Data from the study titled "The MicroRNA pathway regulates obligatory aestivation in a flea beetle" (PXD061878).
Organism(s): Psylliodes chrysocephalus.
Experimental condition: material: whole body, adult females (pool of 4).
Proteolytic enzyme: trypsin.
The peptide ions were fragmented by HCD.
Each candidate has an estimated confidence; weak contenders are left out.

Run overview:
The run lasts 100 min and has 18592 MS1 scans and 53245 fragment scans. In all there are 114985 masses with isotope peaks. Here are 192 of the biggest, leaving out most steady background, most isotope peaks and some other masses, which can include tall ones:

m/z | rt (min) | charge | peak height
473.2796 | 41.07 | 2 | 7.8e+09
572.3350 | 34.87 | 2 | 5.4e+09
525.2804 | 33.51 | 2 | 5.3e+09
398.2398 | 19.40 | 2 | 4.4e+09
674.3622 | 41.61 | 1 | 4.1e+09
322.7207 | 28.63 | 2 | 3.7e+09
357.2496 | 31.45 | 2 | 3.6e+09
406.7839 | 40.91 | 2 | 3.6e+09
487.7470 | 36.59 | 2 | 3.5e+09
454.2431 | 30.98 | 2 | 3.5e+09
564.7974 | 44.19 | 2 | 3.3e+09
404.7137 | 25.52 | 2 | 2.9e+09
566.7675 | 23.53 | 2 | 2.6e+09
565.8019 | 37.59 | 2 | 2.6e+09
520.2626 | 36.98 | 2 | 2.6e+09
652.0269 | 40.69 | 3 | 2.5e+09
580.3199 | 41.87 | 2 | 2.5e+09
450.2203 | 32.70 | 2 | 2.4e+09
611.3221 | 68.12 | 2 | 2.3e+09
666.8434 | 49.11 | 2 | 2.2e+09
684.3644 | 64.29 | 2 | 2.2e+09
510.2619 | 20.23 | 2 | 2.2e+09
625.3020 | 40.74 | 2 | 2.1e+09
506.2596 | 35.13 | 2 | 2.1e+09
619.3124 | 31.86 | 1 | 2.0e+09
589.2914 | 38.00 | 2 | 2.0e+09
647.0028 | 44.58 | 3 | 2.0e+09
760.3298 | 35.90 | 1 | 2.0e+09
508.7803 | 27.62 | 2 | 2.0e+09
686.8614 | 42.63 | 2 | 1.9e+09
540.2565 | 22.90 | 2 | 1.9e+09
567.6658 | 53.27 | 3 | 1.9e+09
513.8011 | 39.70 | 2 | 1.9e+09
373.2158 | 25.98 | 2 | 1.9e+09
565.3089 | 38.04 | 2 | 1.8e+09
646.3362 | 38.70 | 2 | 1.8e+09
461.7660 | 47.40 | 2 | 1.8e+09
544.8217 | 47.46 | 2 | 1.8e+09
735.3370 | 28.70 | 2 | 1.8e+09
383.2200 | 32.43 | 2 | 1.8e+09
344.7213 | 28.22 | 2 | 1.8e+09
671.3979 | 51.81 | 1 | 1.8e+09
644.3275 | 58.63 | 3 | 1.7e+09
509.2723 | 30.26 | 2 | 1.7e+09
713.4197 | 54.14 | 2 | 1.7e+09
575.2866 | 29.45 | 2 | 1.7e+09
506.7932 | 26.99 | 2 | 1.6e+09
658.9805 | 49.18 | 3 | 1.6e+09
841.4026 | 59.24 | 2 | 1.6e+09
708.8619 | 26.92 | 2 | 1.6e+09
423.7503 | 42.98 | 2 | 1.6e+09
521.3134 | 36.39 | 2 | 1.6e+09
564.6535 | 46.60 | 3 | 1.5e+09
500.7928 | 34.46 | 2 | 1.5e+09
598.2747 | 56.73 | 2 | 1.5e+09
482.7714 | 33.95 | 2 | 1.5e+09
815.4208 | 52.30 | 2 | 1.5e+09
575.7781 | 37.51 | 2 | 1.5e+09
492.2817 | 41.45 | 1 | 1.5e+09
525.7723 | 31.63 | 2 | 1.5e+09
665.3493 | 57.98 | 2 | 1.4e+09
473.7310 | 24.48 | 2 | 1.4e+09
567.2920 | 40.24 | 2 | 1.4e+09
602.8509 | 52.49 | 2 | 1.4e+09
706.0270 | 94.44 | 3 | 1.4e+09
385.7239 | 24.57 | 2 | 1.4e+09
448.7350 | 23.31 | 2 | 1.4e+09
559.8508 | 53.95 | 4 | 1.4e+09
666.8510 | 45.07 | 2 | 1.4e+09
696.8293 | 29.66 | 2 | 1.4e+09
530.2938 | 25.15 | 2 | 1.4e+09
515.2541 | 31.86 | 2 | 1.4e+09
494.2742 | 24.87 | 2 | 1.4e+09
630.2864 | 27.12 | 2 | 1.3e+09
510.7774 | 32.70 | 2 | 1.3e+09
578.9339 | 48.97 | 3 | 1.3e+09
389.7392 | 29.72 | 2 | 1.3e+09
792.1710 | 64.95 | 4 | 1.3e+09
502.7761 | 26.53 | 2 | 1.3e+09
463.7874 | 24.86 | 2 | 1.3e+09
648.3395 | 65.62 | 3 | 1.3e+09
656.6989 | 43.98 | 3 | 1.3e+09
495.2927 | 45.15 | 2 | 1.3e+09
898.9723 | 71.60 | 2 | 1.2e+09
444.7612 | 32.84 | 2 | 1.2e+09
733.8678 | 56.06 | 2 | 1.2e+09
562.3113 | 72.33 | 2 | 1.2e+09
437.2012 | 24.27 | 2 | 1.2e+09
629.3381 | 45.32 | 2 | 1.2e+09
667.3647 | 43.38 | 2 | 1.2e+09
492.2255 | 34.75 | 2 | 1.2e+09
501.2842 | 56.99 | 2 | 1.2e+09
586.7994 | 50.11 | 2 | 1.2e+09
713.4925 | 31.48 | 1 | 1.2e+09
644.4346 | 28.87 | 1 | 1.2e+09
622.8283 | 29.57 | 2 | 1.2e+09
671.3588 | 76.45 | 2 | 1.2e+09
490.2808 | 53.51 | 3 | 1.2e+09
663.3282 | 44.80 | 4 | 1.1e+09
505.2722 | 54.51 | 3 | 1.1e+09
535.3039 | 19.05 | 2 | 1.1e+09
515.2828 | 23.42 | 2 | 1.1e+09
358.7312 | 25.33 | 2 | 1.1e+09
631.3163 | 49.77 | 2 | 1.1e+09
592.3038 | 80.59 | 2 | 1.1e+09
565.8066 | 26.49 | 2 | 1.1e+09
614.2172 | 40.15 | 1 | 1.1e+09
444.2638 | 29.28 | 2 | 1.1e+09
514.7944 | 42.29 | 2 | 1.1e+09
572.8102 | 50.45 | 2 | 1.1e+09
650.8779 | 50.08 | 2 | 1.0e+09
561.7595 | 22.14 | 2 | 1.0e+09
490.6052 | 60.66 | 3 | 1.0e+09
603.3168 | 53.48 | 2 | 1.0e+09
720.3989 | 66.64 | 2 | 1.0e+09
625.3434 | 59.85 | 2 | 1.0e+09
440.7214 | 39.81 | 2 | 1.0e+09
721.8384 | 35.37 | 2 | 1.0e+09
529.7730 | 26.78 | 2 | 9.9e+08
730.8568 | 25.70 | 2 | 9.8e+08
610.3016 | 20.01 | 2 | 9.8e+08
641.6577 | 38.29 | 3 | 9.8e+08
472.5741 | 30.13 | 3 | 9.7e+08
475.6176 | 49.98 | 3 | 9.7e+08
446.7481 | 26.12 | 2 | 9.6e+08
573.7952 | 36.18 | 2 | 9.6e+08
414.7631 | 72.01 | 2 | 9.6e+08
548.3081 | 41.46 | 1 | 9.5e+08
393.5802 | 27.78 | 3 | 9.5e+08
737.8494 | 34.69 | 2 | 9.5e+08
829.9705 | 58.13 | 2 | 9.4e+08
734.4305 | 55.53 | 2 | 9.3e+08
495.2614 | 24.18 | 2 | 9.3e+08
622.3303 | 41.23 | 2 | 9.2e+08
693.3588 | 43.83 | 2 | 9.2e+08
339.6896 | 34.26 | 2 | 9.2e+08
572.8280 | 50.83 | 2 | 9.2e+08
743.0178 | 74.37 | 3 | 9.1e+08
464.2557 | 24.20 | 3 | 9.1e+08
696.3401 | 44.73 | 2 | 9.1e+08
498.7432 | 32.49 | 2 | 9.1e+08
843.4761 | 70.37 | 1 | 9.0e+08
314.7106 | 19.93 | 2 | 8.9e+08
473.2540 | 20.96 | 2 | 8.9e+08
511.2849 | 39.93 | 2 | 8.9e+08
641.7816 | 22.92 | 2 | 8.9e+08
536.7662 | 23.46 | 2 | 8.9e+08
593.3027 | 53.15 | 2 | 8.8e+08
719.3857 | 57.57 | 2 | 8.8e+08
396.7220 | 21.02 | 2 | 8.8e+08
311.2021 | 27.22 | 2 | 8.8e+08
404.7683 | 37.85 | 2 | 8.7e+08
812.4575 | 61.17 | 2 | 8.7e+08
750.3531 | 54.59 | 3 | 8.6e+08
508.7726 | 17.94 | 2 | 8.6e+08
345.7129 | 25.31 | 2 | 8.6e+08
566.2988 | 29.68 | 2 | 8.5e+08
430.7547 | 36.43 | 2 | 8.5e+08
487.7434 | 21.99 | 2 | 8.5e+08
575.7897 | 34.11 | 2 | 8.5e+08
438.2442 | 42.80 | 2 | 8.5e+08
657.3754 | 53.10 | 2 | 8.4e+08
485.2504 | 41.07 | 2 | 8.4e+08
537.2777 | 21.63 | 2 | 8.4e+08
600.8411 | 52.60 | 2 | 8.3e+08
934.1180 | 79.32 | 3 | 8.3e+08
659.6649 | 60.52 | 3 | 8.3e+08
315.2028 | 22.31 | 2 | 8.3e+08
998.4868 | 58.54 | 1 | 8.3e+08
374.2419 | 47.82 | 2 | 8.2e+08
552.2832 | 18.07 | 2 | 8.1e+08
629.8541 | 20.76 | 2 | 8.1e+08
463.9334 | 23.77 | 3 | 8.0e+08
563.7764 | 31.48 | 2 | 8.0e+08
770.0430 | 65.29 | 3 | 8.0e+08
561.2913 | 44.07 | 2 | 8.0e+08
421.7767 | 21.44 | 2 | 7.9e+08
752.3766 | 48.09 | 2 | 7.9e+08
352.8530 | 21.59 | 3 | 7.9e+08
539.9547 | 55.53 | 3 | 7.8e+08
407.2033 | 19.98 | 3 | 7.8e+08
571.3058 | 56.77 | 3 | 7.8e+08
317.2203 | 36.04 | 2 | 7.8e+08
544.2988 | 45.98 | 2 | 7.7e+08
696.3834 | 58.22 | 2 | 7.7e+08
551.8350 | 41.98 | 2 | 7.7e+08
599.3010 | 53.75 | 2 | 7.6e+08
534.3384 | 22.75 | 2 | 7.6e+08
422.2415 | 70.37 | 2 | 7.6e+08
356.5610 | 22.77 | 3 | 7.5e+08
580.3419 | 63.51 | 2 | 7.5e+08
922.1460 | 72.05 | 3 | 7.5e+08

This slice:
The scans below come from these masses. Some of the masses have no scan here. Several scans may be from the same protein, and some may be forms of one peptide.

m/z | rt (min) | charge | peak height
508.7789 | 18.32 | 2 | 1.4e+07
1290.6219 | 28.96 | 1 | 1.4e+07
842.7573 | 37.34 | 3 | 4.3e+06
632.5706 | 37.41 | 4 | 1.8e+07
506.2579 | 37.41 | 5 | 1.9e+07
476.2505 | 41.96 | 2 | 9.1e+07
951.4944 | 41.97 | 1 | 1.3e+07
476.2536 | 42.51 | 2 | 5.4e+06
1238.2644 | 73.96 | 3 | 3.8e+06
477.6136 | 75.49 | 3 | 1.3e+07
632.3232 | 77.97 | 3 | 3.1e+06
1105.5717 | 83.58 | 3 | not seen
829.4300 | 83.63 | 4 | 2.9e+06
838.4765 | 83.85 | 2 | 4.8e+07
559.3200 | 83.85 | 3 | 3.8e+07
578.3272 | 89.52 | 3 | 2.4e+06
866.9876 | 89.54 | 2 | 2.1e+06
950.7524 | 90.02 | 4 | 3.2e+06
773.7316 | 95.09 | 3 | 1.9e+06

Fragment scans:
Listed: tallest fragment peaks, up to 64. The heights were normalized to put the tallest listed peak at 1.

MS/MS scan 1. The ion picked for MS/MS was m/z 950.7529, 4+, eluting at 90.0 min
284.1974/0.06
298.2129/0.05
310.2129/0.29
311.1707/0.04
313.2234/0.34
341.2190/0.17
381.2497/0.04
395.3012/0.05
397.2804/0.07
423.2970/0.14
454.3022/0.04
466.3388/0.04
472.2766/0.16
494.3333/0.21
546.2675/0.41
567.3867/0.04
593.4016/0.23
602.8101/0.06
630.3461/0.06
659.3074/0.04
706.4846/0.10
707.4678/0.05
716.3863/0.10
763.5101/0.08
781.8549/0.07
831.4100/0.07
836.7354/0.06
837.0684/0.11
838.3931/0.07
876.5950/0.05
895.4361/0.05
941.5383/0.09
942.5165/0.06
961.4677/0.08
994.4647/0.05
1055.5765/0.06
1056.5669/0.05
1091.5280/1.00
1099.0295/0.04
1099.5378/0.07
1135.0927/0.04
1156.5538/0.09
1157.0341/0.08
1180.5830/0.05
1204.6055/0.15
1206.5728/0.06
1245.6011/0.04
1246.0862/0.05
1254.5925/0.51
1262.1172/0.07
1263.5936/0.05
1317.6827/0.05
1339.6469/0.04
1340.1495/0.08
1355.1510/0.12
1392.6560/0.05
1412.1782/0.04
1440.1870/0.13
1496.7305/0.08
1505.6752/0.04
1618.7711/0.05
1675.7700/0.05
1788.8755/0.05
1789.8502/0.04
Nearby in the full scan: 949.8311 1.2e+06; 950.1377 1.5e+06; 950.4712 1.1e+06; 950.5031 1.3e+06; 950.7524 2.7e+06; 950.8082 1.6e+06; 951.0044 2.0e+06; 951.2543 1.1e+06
Marked peaks: y5 716.3863, y6 +D 831.4100, y7 +Y 994.4647, y8 +P 1091.5280, y8^2+ 546.2675, y9 +L 1204.6055, y9^2+ 602.8101, y10 +L 1317.6827, y20^2+ 1180.5830, y21^2+ +Y 1262.1172, y22^2+ +W 1355.1510, y24^2+ +GI 1440.1870, y25^2+ +L 1496.7305, b3 +NVP 311.1707, internal-LAV 284.1974, internal-ILA 298.2129, internal-PVI 310.2129, internal-AVLG 341.2190, internal-VILA 397.2804, internal-PVIL 423.2970, internal-PVILA 494.3333, internal-PVILAV 593.4016
Best match: NVPVILAVLGIWYSNFHGAETQALLPYDQYLHR picked at isotope +2 - high, 90%

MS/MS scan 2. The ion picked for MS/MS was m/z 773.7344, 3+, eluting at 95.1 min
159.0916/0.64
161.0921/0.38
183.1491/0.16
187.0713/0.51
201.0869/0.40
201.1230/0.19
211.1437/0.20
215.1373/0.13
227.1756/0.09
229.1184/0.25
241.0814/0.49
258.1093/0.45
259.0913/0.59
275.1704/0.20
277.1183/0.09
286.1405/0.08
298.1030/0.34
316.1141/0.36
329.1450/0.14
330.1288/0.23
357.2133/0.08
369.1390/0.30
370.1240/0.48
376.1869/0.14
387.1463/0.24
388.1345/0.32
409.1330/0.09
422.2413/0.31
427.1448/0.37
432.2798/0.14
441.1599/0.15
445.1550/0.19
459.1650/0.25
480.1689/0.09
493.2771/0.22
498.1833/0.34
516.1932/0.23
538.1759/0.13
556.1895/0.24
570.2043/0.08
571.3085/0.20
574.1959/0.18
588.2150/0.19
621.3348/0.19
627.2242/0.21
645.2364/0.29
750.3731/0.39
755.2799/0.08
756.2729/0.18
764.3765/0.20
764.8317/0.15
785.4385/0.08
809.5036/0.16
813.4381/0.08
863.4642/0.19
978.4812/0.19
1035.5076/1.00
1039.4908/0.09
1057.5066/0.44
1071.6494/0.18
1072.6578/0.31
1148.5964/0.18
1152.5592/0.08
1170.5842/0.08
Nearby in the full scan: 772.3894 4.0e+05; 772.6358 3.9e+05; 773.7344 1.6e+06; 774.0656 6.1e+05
Marked peaks: y2 +QK 275.1704, y3 +F 422.2413, y4 +A 493.2771, y5 +Q 621.3348, y6 +E 750.3731, y7 +L 863.4642, y8 +D 978.4812, y9 +G 1035.5076, y10 +I 1148.5964, b2 +LS 201.1230, b4 +VG 357.2133, b8 813.4381, b10 +ED 1057.5066, b11 +L 1170.5842, b10-H2O 1039.4908, b11-H2O 1152.5592, a8 785.4385, internal-IGD 286.1405, internal-EQA 329.1450
Best match: LSVGLEDVEDLIGDLEQAFQK picked at isotope +1 - very high, 99%

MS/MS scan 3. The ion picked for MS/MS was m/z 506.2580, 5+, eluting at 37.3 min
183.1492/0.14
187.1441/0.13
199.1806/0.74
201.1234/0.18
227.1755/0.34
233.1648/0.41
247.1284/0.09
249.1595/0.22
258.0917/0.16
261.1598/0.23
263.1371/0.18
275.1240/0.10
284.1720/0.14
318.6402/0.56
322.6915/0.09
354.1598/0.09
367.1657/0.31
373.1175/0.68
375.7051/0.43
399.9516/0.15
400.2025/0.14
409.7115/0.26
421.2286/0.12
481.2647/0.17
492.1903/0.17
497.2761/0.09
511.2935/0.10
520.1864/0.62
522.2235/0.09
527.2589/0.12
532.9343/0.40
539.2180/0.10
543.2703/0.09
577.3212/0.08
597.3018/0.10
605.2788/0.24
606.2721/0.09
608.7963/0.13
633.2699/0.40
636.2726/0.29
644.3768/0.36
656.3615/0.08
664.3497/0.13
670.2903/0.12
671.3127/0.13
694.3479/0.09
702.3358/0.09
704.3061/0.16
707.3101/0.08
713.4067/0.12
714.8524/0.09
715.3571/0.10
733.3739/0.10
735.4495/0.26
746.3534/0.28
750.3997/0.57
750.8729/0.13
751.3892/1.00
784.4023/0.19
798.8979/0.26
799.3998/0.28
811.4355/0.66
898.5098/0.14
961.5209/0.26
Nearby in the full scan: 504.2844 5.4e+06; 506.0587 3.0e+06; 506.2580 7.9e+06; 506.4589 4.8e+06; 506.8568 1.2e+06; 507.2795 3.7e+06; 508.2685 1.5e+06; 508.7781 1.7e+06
Marked peaks: y2 +HK 284.1720, y3 +H 421.2286, y5 +GV 577.3212, y6 +S 664.3497, y7 +S 751.3892, y9 +PI 961.5209, y9^2+ 481.2647, y13^2+ 714.8524, y15^2+ +PA 798.8979, y15^3+ 532.9343, b2 +II 227.1755, b6 746.3534, y7-H2O 733.3739, a2 199.1806, internal-PC[+57.0215]D 373.1175, internal-PC[+57.0215]DF 520.1864, internal-PC[+57.0215]DFI 633.2699, internal-PAESHN 636.2726, internal-PC[+57.0215]DFIA 704.3061, y13^2+ isotope 715.3571, y15^2+ isotope 799.3998
Best match: IIPC[+57.0215]DFIAPAESHNPISSGVHHK picked at isotope +1 - high, 90%

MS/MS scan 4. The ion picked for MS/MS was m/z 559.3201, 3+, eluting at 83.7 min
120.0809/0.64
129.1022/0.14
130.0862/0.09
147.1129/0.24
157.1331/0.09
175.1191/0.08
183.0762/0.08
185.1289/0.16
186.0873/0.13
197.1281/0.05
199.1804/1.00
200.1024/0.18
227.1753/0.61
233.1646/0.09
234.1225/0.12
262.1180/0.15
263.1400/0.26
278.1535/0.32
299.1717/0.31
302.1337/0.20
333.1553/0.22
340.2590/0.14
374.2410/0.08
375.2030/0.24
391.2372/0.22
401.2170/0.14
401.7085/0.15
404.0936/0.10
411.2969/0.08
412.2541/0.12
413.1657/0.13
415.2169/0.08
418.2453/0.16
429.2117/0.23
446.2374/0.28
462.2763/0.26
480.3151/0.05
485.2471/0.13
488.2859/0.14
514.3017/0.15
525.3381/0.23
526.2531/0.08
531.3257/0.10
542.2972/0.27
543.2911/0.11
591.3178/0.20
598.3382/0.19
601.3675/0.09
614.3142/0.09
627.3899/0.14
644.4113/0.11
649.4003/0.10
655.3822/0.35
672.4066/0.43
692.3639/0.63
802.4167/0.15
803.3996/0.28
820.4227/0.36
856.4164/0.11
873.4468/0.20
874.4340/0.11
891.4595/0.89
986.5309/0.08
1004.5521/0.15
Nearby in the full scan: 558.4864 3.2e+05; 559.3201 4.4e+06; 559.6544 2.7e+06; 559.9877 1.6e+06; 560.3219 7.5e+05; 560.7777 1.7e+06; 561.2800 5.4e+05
Marked peaks: y1 +K 147.1129, y2 +M 278.1535, y3 +L 391.2372, y4 +A 462.2763, y5 +E 591.3178, y6 +T 692.3639, y7 +Q 820.4227, y8 +A 891.4595, y8^2+ 446.2374, y9 +L 1004.5521, b2 +LL 227.1753, b3 +L 340.2590, b4 +A 411.2969, b5 +N 525.3381, b6 +F 672.4066, y1-H2O 129.1022, y1-NH3 130.0862, y7-H2O 802.4167, y7-NH3 803.3996, y7-H2O^2+ 401.7085, y8-H2O 873.4468, y8-NH3 874.4340, y9-H2O 986.5309, b6-NH3 655.3822, a2 199.1804, a6 644.4113, internal-LA-CO 157.1331, internal-LA 185.1289, internal-AN 186.0873, internal-AQ 200.1024, internal-NF-CO 234.1225, internal-NF 262.1180, internal-LAN 299.1717, internal-TEA 302.1337, internal-ANF 333.1553, internal-NFL 375.2030, internal-LLAN 412.2541, internal-TEAL 415.2169, F immonium 120.0809
Best match: LLLANFLAQTEALMK - very high, 99%

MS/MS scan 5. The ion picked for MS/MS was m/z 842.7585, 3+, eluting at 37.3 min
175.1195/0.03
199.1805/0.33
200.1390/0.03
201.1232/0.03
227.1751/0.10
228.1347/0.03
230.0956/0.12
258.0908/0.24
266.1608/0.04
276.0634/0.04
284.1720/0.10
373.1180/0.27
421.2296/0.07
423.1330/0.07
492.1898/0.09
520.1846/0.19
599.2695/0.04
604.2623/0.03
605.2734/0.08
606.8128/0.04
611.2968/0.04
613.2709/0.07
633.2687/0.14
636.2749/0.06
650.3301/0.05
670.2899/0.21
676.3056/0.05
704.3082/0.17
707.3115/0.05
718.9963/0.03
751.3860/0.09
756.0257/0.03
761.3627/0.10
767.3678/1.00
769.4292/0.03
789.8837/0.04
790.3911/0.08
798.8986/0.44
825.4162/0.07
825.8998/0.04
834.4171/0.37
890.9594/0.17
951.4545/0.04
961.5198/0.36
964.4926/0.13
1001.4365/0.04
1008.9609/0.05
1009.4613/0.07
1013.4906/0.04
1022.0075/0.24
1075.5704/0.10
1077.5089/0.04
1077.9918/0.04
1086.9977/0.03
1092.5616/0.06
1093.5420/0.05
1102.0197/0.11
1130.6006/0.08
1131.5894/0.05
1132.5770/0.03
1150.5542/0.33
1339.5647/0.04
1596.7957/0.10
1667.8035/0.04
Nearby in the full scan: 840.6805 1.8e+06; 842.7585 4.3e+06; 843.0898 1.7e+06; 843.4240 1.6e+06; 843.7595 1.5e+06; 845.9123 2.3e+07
Marked peaks: y2 +HK 284.1720, y3 +H 421.2296, y7 751.3860, y9 +PI 961.5198, y10 +N 1075.5704, y11^2+ +H 606.8128, y12^2+ +S 650.3301, y15 +PAE 1596.7957, y15^2+ 798.8986, y16 +A 1667.8035, y16^2+ 834.4171, y17^2+ +I 890.9594, y18^2+ +F 964.4926, y19^2+ +D 1022.0075, y20^2+ +C[+57.0215] 1102.0197, y21^2+ +P 1150.5542, y21^3+ 767.3678, b2 +II 227.1751, y2-H2O 266.1608, y15-H2O^2+ 789.8837, y15-NH3^2+ 790.3911, y16-H2O^2+ 825.4162, y16-NH3^2+ 825.8998, y19-NH3^2+ 1013.4906, a2 199.1805, internal-IS 201.1232, internal-PC[+57.0215]-CO 230.0956, internal-PC[+57.0215] 258.0908, internal-C[+57.0215]D 276.0634, internal-PC[+57.0215]D 373.1180, internal-C[+57.0215]DF 423.1330, internal-PC[+57.0215]DF 520.1846, internal-PC[+57.0215]DFI 633.2687, internal-PAESHN 636.2749, internal-PC[+57.0215]DFIA 704.3082
Best match: IIPC[+57.0215]DFIAPAESHNPISSGVHHK - very high, 99%

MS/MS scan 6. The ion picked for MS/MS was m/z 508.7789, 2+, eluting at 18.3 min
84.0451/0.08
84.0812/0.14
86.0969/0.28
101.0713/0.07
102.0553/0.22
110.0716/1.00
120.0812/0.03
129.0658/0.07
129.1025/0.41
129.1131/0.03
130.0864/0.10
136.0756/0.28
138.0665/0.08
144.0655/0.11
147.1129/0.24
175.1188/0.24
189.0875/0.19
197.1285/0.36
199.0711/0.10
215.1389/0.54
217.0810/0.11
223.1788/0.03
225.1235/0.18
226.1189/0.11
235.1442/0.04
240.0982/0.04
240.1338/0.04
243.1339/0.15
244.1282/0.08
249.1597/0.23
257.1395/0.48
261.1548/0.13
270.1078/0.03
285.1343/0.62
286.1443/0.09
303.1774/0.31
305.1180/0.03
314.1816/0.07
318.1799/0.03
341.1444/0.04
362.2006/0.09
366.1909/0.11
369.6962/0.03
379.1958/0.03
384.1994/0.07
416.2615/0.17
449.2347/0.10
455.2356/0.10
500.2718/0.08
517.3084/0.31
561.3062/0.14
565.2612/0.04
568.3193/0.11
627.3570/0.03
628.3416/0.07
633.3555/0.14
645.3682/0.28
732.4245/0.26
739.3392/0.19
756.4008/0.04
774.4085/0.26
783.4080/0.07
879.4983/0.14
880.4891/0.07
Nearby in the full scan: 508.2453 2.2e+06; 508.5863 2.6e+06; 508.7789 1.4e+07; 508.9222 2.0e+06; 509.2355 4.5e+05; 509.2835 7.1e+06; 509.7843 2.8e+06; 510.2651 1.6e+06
Marked peaks: y1 +K 147.1129, y2 +N 261.1548, y3 +T 362.2006, y4 +S 449.2347, y4^2+ 225.1235, y6 +AL 633.3555, y7 +V 732.4245, y8 +F 879.4983, b2 +HF 285.1343, b3 +V 384.1994, b4 +A 455.2356, b5 +L 568.3193, b7 +ST 756.4008, y1-H2O 129.1025, y1-NH3 130.0864, y2-NH3 244.1282, b3-H2O 366.1909, b7-H2O^2+ 369.6962, a2 257.1395, precursor-NH3^2+ 500.2718, internal-ST 189.0875, internal-FVA 318.1799, K-NH3 immonium 84.0812, L/I immonium 86.0969, H immonium 110.0716, F immonium 120.0812
Best match: HFVALSTNK - very high, 99%
Apparently also in the isolation window: ELEQTIQR (2+, m/z 508.77): y1 175.1188, b2 243.1339, y2 303.1774, y3 416.2615, y4 517.3084, y5 645.3682, y6 774.4085

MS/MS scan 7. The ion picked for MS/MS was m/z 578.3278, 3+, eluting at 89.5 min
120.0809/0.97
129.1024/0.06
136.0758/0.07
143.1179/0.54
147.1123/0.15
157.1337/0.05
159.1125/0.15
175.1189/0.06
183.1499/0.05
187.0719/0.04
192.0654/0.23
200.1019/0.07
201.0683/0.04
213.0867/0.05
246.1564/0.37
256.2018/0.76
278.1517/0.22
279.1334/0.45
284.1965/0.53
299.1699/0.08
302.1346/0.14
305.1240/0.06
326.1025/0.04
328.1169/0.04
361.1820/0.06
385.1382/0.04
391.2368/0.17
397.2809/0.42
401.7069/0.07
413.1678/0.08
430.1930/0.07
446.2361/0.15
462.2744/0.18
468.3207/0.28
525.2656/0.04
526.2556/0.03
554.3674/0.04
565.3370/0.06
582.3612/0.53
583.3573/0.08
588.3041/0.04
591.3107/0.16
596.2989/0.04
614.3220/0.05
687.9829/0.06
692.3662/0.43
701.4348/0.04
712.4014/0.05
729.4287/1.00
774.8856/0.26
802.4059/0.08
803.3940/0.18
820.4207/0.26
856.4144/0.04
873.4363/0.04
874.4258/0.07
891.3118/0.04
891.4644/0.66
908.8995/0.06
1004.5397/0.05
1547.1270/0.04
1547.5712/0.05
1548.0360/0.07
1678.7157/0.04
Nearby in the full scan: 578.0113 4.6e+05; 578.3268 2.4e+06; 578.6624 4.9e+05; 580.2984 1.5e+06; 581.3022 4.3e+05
Against scan 4, the neutral mass is about 57.02 Da heavier. Shared peaks include that scan's y3, y4, y5, y6, y7, y8, y8^2+ and y9. Shifted by that mass: scan 4's b2 to 284.1965, b3 to 397.2809, b4 to 468.3207, b5 to 582.3612, b6 to 729.4287.
Marked peaks: y1 +K 147.1123, y2 +M 278.1517, y3 +L 391.2368, y4 +A 462.2744, y5 +E 591.3107, y6 +T 692.3662, y7 +Q 820.4207, y8 +A 891.4644, y8^2+ 446.2361, y9 +L 1004.5397, b2 +[+57.0215]-LL 284.1965, b3 +L 397.2809, b4 +A 468.3207, b5 +N 582.3612, b6 +F 729.4287, y1-H2O 129.1024, y7-H2O 802.4059, y7-NH3 803.3940, y7-H2O^2+ 401.7069, y8-H2O 873.4363, y8-NH3 874.4258, b5-NH3 565.3370, b6-NH3 712.4014, a1 143.1179, a2 256.2018, a5 554.3674, a6 701.4348, internal-AQ 200.1019, internal-LAN 299.1699, internal-TEA 302.1346, internal-AQTE 430.1930, F immonium 120.0809
Best match: [+57.0215]-LLLANFLAQTEALMK - moderate, 70%

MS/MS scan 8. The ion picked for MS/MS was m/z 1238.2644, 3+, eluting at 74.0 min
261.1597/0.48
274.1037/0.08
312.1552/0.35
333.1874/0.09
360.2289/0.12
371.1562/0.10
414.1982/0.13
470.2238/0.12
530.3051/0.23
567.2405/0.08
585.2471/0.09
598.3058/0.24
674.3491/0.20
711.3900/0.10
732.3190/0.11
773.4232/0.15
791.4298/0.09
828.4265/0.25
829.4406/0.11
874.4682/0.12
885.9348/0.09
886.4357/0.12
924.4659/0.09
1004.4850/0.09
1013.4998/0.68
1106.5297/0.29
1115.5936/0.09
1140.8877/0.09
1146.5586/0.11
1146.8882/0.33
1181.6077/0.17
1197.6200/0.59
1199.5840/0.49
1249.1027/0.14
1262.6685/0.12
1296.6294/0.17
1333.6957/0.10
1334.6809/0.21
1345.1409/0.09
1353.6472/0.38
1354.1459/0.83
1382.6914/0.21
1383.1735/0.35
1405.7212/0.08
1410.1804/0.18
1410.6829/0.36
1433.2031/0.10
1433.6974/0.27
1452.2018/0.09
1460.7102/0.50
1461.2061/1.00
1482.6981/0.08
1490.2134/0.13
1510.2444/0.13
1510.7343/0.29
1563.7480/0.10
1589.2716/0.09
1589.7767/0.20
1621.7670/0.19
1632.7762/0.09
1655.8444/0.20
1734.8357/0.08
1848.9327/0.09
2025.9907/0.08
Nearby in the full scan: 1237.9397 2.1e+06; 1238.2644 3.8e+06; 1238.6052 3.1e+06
Marked peaks: y3 +GTR 333.1874, y5 +HQ 598.3058, y6 +I 711.3900, y9 +YQL 1115.5936, y10 +F 1262.6685, y11 +A 1333.6957, y14 +GQH 1655.8444, y14^2+ 828.4265, y15^2+ +N[+0.9840] 885.9348, y18 +PGT 2025.9907, y18^2+ 1013.4998, y20^2+ +GE 1106.5297, y21^2+ +W 1199.5840, y22^2+ +V 1249.1027, y25^2+ +GPI 1382.6914, y26^2+ +T 1433.2031, y27^2+ +N 1490.2134, y28^2+ +F 1563.7480, y31^3+ +PVD 1146.5586, b3 +SGE 274.1037, b4 +P 371.1562, b5 +V 470.2238, b6 +D 585.2471, b7 +F 732.3190, y18-H2O^2+ 1004.4850, b6-H2O 567.2405, b14-NH3 1482.6981, internal-PVD 312.1552, y15^2+ isotope 886.4357, y31^3+ isotope 1146.8882, y26^2+ isotope 1433.6974
Best match: SGEPVDFNTGPIVWGEPGTN[+0.9840]GQHAFYQLIHQGTR picked at isotope +2 - high, 90%

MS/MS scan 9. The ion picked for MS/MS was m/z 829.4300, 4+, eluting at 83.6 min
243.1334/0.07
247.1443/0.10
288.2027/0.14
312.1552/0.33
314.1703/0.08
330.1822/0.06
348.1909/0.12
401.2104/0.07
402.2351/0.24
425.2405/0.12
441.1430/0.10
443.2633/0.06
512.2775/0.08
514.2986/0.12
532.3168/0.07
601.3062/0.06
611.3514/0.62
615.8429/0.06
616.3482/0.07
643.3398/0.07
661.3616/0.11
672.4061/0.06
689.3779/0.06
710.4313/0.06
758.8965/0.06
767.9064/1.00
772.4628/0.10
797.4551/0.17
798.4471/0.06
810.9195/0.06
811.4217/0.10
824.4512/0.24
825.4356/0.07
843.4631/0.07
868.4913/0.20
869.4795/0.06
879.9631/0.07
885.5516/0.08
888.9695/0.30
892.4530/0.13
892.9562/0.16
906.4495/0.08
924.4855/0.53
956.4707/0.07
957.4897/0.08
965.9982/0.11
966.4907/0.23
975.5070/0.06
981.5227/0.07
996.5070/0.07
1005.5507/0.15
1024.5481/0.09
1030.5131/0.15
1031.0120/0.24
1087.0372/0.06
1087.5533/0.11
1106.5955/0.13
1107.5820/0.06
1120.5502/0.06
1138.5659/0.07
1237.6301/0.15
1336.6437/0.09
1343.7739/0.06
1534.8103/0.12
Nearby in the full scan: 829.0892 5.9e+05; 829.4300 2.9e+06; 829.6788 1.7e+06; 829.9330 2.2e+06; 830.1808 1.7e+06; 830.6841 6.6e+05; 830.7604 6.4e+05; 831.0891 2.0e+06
Marked peaks: y2 +LR 288.2027, y4 +PE 514.2986, y5 +P 611.3514, y6 +V 710.4313, y7 +S 797.4551, y8 +A 868.4913, y9 +H 1005.5507, y10 +T 1106.5955, y11 +M 1237.6301, y14 +PSI 1534.8103, y14^2+ 767.9064, y14^3+ 512.2775, y15^2+ +L 824.4512, y16^2+ +E 888.9695, y17^2+ +A 924.4855, y19^2+ +SL 1024.5481, b2 +VF 247.1443, b3 +T 348.1909, b5 +LA 532.3168, b6 +E 661.3616, b10 975.5070, b11 +Y 1138.5659, y14-H2O^2+ 758.8965, y16-H2O^2+ 879.9631, b3-H2O 330.1822, b4-H2O 443.2633, b6-H2O 643.3398, b8-H2O 843.4631, b10-H2O 957.4897, b11-H2O 1120.5502, b13-H2O 1336.6437, internal-EL 243.1334, internal-LAE 314.1703
Best match: VFTLAESLGGYESLAELPSIMTHASVPPELR - very high, 99%

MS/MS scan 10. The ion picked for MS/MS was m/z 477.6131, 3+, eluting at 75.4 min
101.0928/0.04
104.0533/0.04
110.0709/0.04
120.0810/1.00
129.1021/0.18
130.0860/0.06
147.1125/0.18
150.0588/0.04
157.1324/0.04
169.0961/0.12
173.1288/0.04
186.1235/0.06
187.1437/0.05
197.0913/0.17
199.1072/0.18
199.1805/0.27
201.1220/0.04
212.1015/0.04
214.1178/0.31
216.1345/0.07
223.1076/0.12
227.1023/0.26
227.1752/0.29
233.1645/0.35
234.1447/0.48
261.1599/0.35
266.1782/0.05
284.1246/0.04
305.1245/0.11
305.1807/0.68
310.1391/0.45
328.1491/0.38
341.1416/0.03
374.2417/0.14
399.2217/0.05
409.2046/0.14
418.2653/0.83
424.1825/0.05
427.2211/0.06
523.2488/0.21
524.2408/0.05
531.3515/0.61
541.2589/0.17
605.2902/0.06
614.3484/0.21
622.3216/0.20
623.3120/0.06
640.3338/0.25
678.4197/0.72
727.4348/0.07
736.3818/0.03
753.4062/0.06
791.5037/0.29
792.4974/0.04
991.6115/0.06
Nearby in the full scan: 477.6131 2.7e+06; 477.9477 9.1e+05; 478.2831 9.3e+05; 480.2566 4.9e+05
Marked peaks: y1 +K 147.1125, y2 +S 234.1447, y3 +A 305.1807, y4 +I 418.2653, y5 +I 531.3515, y5^2+ 266.1782, y6 +F 678.4197, y7 +L 791.5037, y9 +TV 991.6115, b2 +VN 214.1178, b5 +PET 541.2589, b6 +V 640.3338, b7 +L 753.4062, y1-H2O 129.1021, y1-NH3 130.0860, y2-H2O 216.1345, y4-NH3^2+ 201.1220, b2-NH3 197.0913, b5-H2O 523.2488, b5-NH3 524.2408, b6-H2O 622.3216, b6-NH3 623.3120, b7-NH3 736.3818, a2 186.1235, internal-PE-CO 199.1072, internal-II-CO 199.1805, internal-NP 212.1015, internal-PE 227.1023, internal-II 227.1752, internal-LF-CO 233.1645, internal-LF 261.1599, internal-PET-H2O 310.1391, internal-PET 328.1491, internal-LFI 374.2417, internal-PETV 427.2211, F immonium 120.0810
Best match: VNPETVLFIIASK - very high, 99%

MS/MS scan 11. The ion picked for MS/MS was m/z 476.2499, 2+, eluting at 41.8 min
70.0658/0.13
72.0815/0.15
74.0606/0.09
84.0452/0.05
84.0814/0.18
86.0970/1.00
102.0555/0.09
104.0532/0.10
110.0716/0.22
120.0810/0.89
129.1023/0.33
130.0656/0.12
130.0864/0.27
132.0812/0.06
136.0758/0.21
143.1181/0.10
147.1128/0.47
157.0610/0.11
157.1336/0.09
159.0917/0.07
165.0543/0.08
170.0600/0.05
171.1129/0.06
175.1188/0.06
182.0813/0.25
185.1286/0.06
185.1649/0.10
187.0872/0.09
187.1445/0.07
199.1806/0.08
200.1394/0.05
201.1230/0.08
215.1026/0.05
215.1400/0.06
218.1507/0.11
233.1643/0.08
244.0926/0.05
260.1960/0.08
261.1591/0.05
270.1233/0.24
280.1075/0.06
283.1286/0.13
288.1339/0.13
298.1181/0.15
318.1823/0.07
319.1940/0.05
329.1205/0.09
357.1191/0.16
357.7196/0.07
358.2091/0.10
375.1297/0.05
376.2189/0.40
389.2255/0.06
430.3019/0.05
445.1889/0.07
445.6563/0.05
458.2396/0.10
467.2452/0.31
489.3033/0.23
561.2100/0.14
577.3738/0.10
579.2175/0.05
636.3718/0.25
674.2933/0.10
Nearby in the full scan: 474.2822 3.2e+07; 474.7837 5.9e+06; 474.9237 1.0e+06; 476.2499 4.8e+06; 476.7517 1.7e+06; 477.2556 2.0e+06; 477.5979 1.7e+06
Marked peaks: y1 +K 147.1128, y2 +A 218.1507, y3 +T 319.1940, y4 +G 376.2189, y5 +L 489.3033, y6 +F 636.3718, y1-H2O 129.1023, y1-NH3 130.0864, y2-H2O 200.1394, y2-NH3 201.1230, y4-H2O 358.2091, b2-H2O 298.1181, b3-H2O 445.1889, a1 102.0555, a2 288.1339, precursor-H2O^2+ 467.2452, internal-LG-CO 143.1181, internal-LG 171.1129, internal-FL-CO 233.1643, internal-FL 261.1591, internal-FLG 318.1823, T immonium 74.0606, E-H2O immonium 84.0452, K-NH3 immonium 84.0814, L/I immonium 86.0970, F immonium 120.0810, W immonium 159.0917
Best match: EWFLGTAK - very high, 98%

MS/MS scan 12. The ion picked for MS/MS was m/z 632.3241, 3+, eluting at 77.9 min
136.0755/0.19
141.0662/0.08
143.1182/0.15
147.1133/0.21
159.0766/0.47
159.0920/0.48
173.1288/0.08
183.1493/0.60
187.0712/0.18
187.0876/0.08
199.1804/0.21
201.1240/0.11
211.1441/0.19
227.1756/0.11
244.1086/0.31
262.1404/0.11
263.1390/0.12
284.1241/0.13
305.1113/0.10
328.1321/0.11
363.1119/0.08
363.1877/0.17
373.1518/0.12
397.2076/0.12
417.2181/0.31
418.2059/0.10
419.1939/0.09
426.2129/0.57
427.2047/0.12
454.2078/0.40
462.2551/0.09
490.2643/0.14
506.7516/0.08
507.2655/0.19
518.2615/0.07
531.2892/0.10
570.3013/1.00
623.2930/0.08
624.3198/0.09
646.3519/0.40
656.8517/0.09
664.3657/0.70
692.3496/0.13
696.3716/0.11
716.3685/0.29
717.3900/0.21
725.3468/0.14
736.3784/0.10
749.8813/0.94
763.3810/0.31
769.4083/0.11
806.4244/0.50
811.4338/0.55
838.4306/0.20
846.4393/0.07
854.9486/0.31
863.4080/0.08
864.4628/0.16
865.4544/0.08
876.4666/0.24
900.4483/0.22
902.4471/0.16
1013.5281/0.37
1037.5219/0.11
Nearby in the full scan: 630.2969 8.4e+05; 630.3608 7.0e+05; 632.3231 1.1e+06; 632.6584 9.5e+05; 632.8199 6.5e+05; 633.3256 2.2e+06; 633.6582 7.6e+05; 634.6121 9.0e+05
Marked peaks: y1 +K 147.1133, y2 +D 262.1404, y3 +T 363.1877, y4 +V 462.2551, y6 +TE 692.3496, y7 +A 763.3810, y8 +L 876.4666, y9 +H 1013.5281, y9^2+ 507.2655, y11^2+ +WL 656.8517, y13^2+ +GE 749.8813, y14^2+ +L 806.4244, y15^2+ +P 854.9486, y15^3+ 570.3013, b2 +DA 187.0712, b3 +P 284.1241, b4 +L 397.2076, y15-NH3^2+ 846.4393, a2 159.0766, internal-GEW 373.1518, internal-PLGEWL 696.3716, W immonium 159.0920
Best match: DAPLGEWLHLATEVTDK - very high, 99%

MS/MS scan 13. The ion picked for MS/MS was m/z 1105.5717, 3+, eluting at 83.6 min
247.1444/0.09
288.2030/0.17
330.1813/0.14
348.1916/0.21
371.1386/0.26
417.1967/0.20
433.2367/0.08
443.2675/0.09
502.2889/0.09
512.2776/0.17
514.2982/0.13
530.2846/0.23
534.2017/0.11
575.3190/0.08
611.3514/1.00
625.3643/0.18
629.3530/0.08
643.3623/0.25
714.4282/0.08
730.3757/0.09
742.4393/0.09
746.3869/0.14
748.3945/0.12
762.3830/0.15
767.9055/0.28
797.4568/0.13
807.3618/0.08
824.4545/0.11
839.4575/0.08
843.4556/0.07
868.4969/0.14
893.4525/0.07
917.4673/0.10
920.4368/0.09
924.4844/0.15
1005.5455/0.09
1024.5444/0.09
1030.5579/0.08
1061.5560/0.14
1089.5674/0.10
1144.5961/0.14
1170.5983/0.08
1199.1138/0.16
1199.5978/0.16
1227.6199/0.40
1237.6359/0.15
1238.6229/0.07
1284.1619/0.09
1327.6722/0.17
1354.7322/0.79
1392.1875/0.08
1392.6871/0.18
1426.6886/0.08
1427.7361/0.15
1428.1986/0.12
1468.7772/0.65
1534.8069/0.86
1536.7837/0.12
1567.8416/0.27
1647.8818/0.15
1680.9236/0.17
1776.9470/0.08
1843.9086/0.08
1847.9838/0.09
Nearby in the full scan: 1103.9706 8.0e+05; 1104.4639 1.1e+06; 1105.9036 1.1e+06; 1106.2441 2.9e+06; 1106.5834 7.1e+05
The same neutral mass as scan 9, in a different charge state and at about the same time. The peaks in common include scan 9's y8, y9, y11, y14, y14^2+, y15^2+, y17^2+ and y19^2+.
Marked peaks: y2 +LR 288.2030, y4 +PE 514.2982, y5 +P 611.3514, y7 +SV 797.4568, y8 +A 868.4969, y9 +H 1005.5455, y11 +MT 1237.6359, y14 +PSI 1534.8069, y14^2+ 767.9055, y15 +L 1647.8818, y15^2+ 824.4545, y16 +E 1776.9470, y17 +A 1847.9838, y17^2+ 924.4844, y19^2+ +SL 1024.5444, y21^2+ +YE 1170.5983, y22^2+ +G 1199.1138, y23^2+ +G 1227.6199, y24^2+ +L 1284.1619, y25^2+ +S 1327.6722, y26^2+ +E 1392.1875, b2 +VF 247.1444, b3 +T 348.1916, b7 748.3945, y10-NH3 1089.5674, b3-H2O 330.1813, b4-H2O 443.2675, b7-H2O 730.3757, b8-H2O 843.4556, y26^2+ isotope 1392.6871
Best match: VFTLAESLGGYESLAELPSIMTHASVPPELR - very high, 99%

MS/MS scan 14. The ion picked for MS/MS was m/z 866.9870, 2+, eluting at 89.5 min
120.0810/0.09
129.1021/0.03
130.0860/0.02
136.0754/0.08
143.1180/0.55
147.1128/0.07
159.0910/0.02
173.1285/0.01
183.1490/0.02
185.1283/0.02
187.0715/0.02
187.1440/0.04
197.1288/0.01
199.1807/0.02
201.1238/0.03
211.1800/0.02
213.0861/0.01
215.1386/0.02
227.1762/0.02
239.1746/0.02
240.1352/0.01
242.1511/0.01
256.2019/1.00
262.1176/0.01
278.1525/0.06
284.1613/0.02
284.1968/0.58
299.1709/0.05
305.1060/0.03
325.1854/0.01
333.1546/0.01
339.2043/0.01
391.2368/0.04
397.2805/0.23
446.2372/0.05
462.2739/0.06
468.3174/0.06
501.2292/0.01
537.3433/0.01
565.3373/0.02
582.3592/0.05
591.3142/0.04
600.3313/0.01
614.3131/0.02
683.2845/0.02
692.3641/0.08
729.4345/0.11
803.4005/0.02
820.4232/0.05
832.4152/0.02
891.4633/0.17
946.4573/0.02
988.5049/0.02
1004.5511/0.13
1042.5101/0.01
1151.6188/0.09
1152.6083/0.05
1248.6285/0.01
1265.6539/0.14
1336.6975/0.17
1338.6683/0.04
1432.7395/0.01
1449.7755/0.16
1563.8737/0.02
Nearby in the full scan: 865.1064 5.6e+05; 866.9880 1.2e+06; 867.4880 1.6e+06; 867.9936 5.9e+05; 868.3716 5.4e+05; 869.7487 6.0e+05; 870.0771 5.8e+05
Compared with scan 4, this peptide measures about 57.02 Da heavier. Recurring here: that scan's y3, y4, y5, y6, y7, y8, y8^2+ and y9. Shifted by that mass: that scan's b2 to 284.1968, b3 to 397.2805, b4 to 468.3174, b5 to 582.3592, b6 to 729.4345.
Marked peaks: y1 +K 147.1128, y2 +M 278.1525, y3 +L 391.2368, y4 +A 462.2739, y5 +E 591.3142, y6 +T 692.3641, y7 +Q 820.4232, y8 +A 891.4633, y8^2+ 446.2372, y9 +L 1004.5511, y10 +F 1151.6188, y11 +N 1265.6539, y12 +A 1336.6975, y13 +L 1449.7755, b2 +[+57.0215]-LL 284.1968, b3 +L 397.2805, b4 +A 468.3174, b5 +N 582.3592, b6 +F 729.4345, y1-H2O 129.1021, y1-NH3 130.0860, y7-NH3 803.4005, y11-NH3 1248.6285, y13-NH3 1432.7395, b5-NH3 565.3373, a1 143.1180, a2 256.2019, internal-LA 185.1283, internal-LL-CO 199.1807, internal-LL 227.1762, internal-NF 262.1176, internal-LAN 299.1709, internal-ANF 333.1546, F immonium 120.0810
Best match: [+57.0215]-LLLANFLAQTEALMK - moderate, 65%

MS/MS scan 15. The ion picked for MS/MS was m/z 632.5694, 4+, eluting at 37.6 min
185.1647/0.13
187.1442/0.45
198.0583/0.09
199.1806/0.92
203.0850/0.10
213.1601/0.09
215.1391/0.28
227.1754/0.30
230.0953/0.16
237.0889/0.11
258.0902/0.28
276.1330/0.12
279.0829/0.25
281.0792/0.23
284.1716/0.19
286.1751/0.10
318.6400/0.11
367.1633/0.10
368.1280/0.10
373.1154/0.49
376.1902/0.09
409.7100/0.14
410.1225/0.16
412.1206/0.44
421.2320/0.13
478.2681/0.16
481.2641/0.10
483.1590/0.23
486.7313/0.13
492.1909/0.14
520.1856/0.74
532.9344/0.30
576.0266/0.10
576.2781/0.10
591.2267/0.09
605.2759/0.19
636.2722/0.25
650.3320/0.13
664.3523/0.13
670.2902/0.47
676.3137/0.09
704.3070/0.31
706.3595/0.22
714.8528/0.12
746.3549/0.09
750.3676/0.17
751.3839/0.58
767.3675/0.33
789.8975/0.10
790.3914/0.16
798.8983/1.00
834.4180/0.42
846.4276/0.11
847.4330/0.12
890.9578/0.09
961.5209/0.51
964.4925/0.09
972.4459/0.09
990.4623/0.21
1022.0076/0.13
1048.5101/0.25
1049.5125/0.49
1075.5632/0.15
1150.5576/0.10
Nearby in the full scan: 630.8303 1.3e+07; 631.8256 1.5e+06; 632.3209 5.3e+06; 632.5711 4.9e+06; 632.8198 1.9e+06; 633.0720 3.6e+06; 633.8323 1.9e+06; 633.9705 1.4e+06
Marked peaks: y2 +HK 284.1716, y3 +H 421.2320, y6 +SGV 664.3523, y7 +S 751.3839, y9 +PI 961.5209, y9^2+ 481.2641, y10 +N 1075.5632, y12^2+ +SH 650.3320, y13^2+ +E 714.8528, y14^2+ +A 750.3676, y15^2+ +P 798.8983, y15^3+ 532.9344, y16^2+ +A 834.4180, y17^2+ +I 890.9578, y18^2+ +F 964.4925, y19^2+ +D 1022.0076, y21^2+ +PC[+57.0215] 1150.5576, y21^3+ 767.3675, b2 +II 227.1754, b6 746.3549, y15-H2O^2+ 789.8975, y15-NH3^2+ 790.3914, a2 199.1806, internal-PC[+57.0215]-CO 230.0953, internal-PC[+57.0215] 258.0902, internal-PC[+57.0215]D 373.1154, internal-PC[+57.0215]DF 520.1856, internal-PAESHN 636.2722, internal-PC[+57.0215]DFIA 704.3070
Best match: IIPC[+57.0215]DFIAPAESHNPISSGVHHK picked at isotope +1 - very high, 99%

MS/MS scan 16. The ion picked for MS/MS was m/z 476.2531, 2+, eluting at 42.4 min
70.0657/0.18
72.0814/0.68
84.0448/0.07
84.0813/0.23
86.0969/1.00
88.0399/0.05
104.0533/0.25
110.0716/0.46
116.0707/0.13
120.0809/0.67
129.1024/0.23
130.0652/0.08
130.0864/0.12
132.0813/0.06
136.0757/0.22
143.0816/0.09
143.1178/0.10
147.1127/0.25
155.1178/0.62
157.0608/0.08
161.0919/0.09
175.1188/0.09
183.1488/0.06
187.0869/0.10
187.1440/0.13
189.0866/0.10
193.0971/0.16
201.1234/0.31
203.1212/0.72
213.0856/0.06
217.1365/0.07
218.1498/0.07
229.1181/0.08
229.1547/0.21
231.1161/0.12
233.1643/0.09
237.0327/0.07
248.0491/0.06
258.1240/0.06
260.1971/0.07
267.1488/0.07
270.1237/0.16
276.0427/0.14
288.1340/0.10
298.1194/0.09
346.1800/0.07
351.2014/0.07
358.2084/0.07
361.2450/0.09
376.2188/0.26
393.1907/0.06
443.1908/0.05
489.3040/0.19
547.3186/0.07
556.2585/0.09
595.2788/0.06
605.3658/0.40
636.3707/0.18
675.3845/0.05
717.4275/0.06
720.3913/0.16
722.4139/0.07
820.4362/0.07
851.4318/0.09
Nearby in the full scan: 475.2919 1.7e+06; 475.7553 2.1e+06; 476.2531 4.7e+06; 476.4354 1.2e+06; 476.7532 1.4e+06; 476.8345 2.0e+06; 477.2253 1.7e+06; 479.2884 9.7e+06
Same precursor as scan 11. Shared peaks include scan 11's y1, y2, y4, y5 and y6.
Marked peaks: y1 +K 147.1127, y2 +A 218.1498, y4 +GT 376.2188, y5 +L 489.3040, y6 +F 636.3707, y1-H2O 129.1024, y1-NH3 130.0864, y2-NH3 201.1234, y4-H2O 358.2084, b2-H2O 298.1194, a2 288.1340, E-H2O immonium 84.0448, K-NH3 immonium 84.0813, L/I immonium 86.0969, F immonium 120.0809
Best match: EWFLGTAK - high, 85%

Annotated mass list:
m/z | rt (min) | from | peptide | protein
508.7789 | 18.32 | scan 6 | HFVALSTNK | Glucose-6-phosphate isomerase (A0A9P0CXS1)
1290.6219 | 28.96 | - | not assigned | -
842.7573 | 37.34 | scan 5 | IIPC[+57.0215]DFIAPAESHNPISSGVHHK | Glucose-6-phosphate isomerase (A0A9P0CXS1)
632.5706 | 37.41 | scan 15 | IIPC[+57.0215]DFIAPAESHNPISSGVHHK picked at isotope +1 | Glucose-6-phosphate isomerase (A0A9P0CXS1)
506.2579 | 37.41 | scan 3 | IIPC[+57.0215]DFIAPAESHNPISSGVHHK picked at isotope +1 | Glucose-6-phosphate isomerase (A0A9P0CXS1)
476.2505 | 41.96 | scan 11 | EWFLGTAK | Glucose-6-phosphate isomerase (A0A9P0CXS1)
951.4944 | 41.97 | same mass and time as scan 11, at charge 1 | EWFLGTAK | Glucose-6-phosphate isomerase (A0A9P0CXS1)
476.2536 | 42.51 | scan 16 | EWFLGTAK | Glucose-6-phosphate isomerase (A0A9P0CXS1)
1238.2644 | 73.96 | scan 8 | SGEPVDFNTGPIVWGEPGTN[+0.9840]GQHAFYQLIHQGTR picked at isotope +2 | Glucose-6-phosphate isomerase (A0A9P0CXS1)
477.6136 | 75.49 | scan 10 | VNPETVLFIIASK | Glucose-6-phosphate isomerase (A0A9P0CXS1)
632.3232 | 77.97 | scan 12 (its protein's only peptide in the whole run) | DAPLGEWLHLATEVTDK | DDHD domain-containing protein (A0A9P0CH31) (rests on one peptide)
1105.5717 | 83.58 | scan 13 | VFTLAESLGGYESLAELPSIMTHASVPPELR | cystathionine gamma-lyase (A0A9P0CIG1)
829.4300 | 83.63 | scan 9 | VFTLAESLGGYESLAELPSIMTHASVPPELR | cystathionine gamma-lyase (A0A9P0CIG1)
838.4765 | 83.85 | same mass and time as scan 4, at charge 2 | LLLANFLAQTEALMK | Glucose-6-phosphate isomerase (A0A9P0CXS1)
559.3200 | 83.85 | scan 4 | LLLANFLAQTEALMK | Glucose-6-phosphate isomerase (A0A9P0CXS1)
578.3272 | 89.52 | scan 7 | [+57.0215]-LLLANFLAQTEALMK (uncertain) | Glucose-6-phosphate isomerase (A0A9P0CXS1), if the peptide is right
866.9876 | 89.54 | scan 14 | [+57.0215]-LLLANFLAQTEALMK (uncertain) | Glucose-6-phosphate isomerase (A0A9P0CXS1), if the peptide is right
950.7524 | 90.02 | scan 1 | NVPVILAVLGIWYSNFHGAETQALLPYDQYLHR picked at isotope +2 | Glucose-6-phosphate isomerase (A0A9P0CXS1)
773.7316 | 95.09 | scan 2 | LSVGLEDVEDLIGDLEQAFQK picked at isotope +1 | cystathionine gamma-lyase (A0A9P0CIG1)

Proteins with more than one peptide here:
- Scans 1, 3, 4, 5, 6, 8, 10, 11, 15 and 16: 7 peptides of Glucose-6-phosphate isomerase (PSYICH_LOCUS11552, A0A9P0CXS1). These scans cover residues 202-214, 230-237, 245-253, 318-350 and 370-441 of its 571 residues. Scans 7 and 14 may belong here too.
- Scans 2, 9 and 13: 2 peptides of cystathionine gamma-lyase (PSYICH_LOCUS1397, A0A9P0CIG1). These scans cover residues 337-367 and 379-399 of its 401 residues.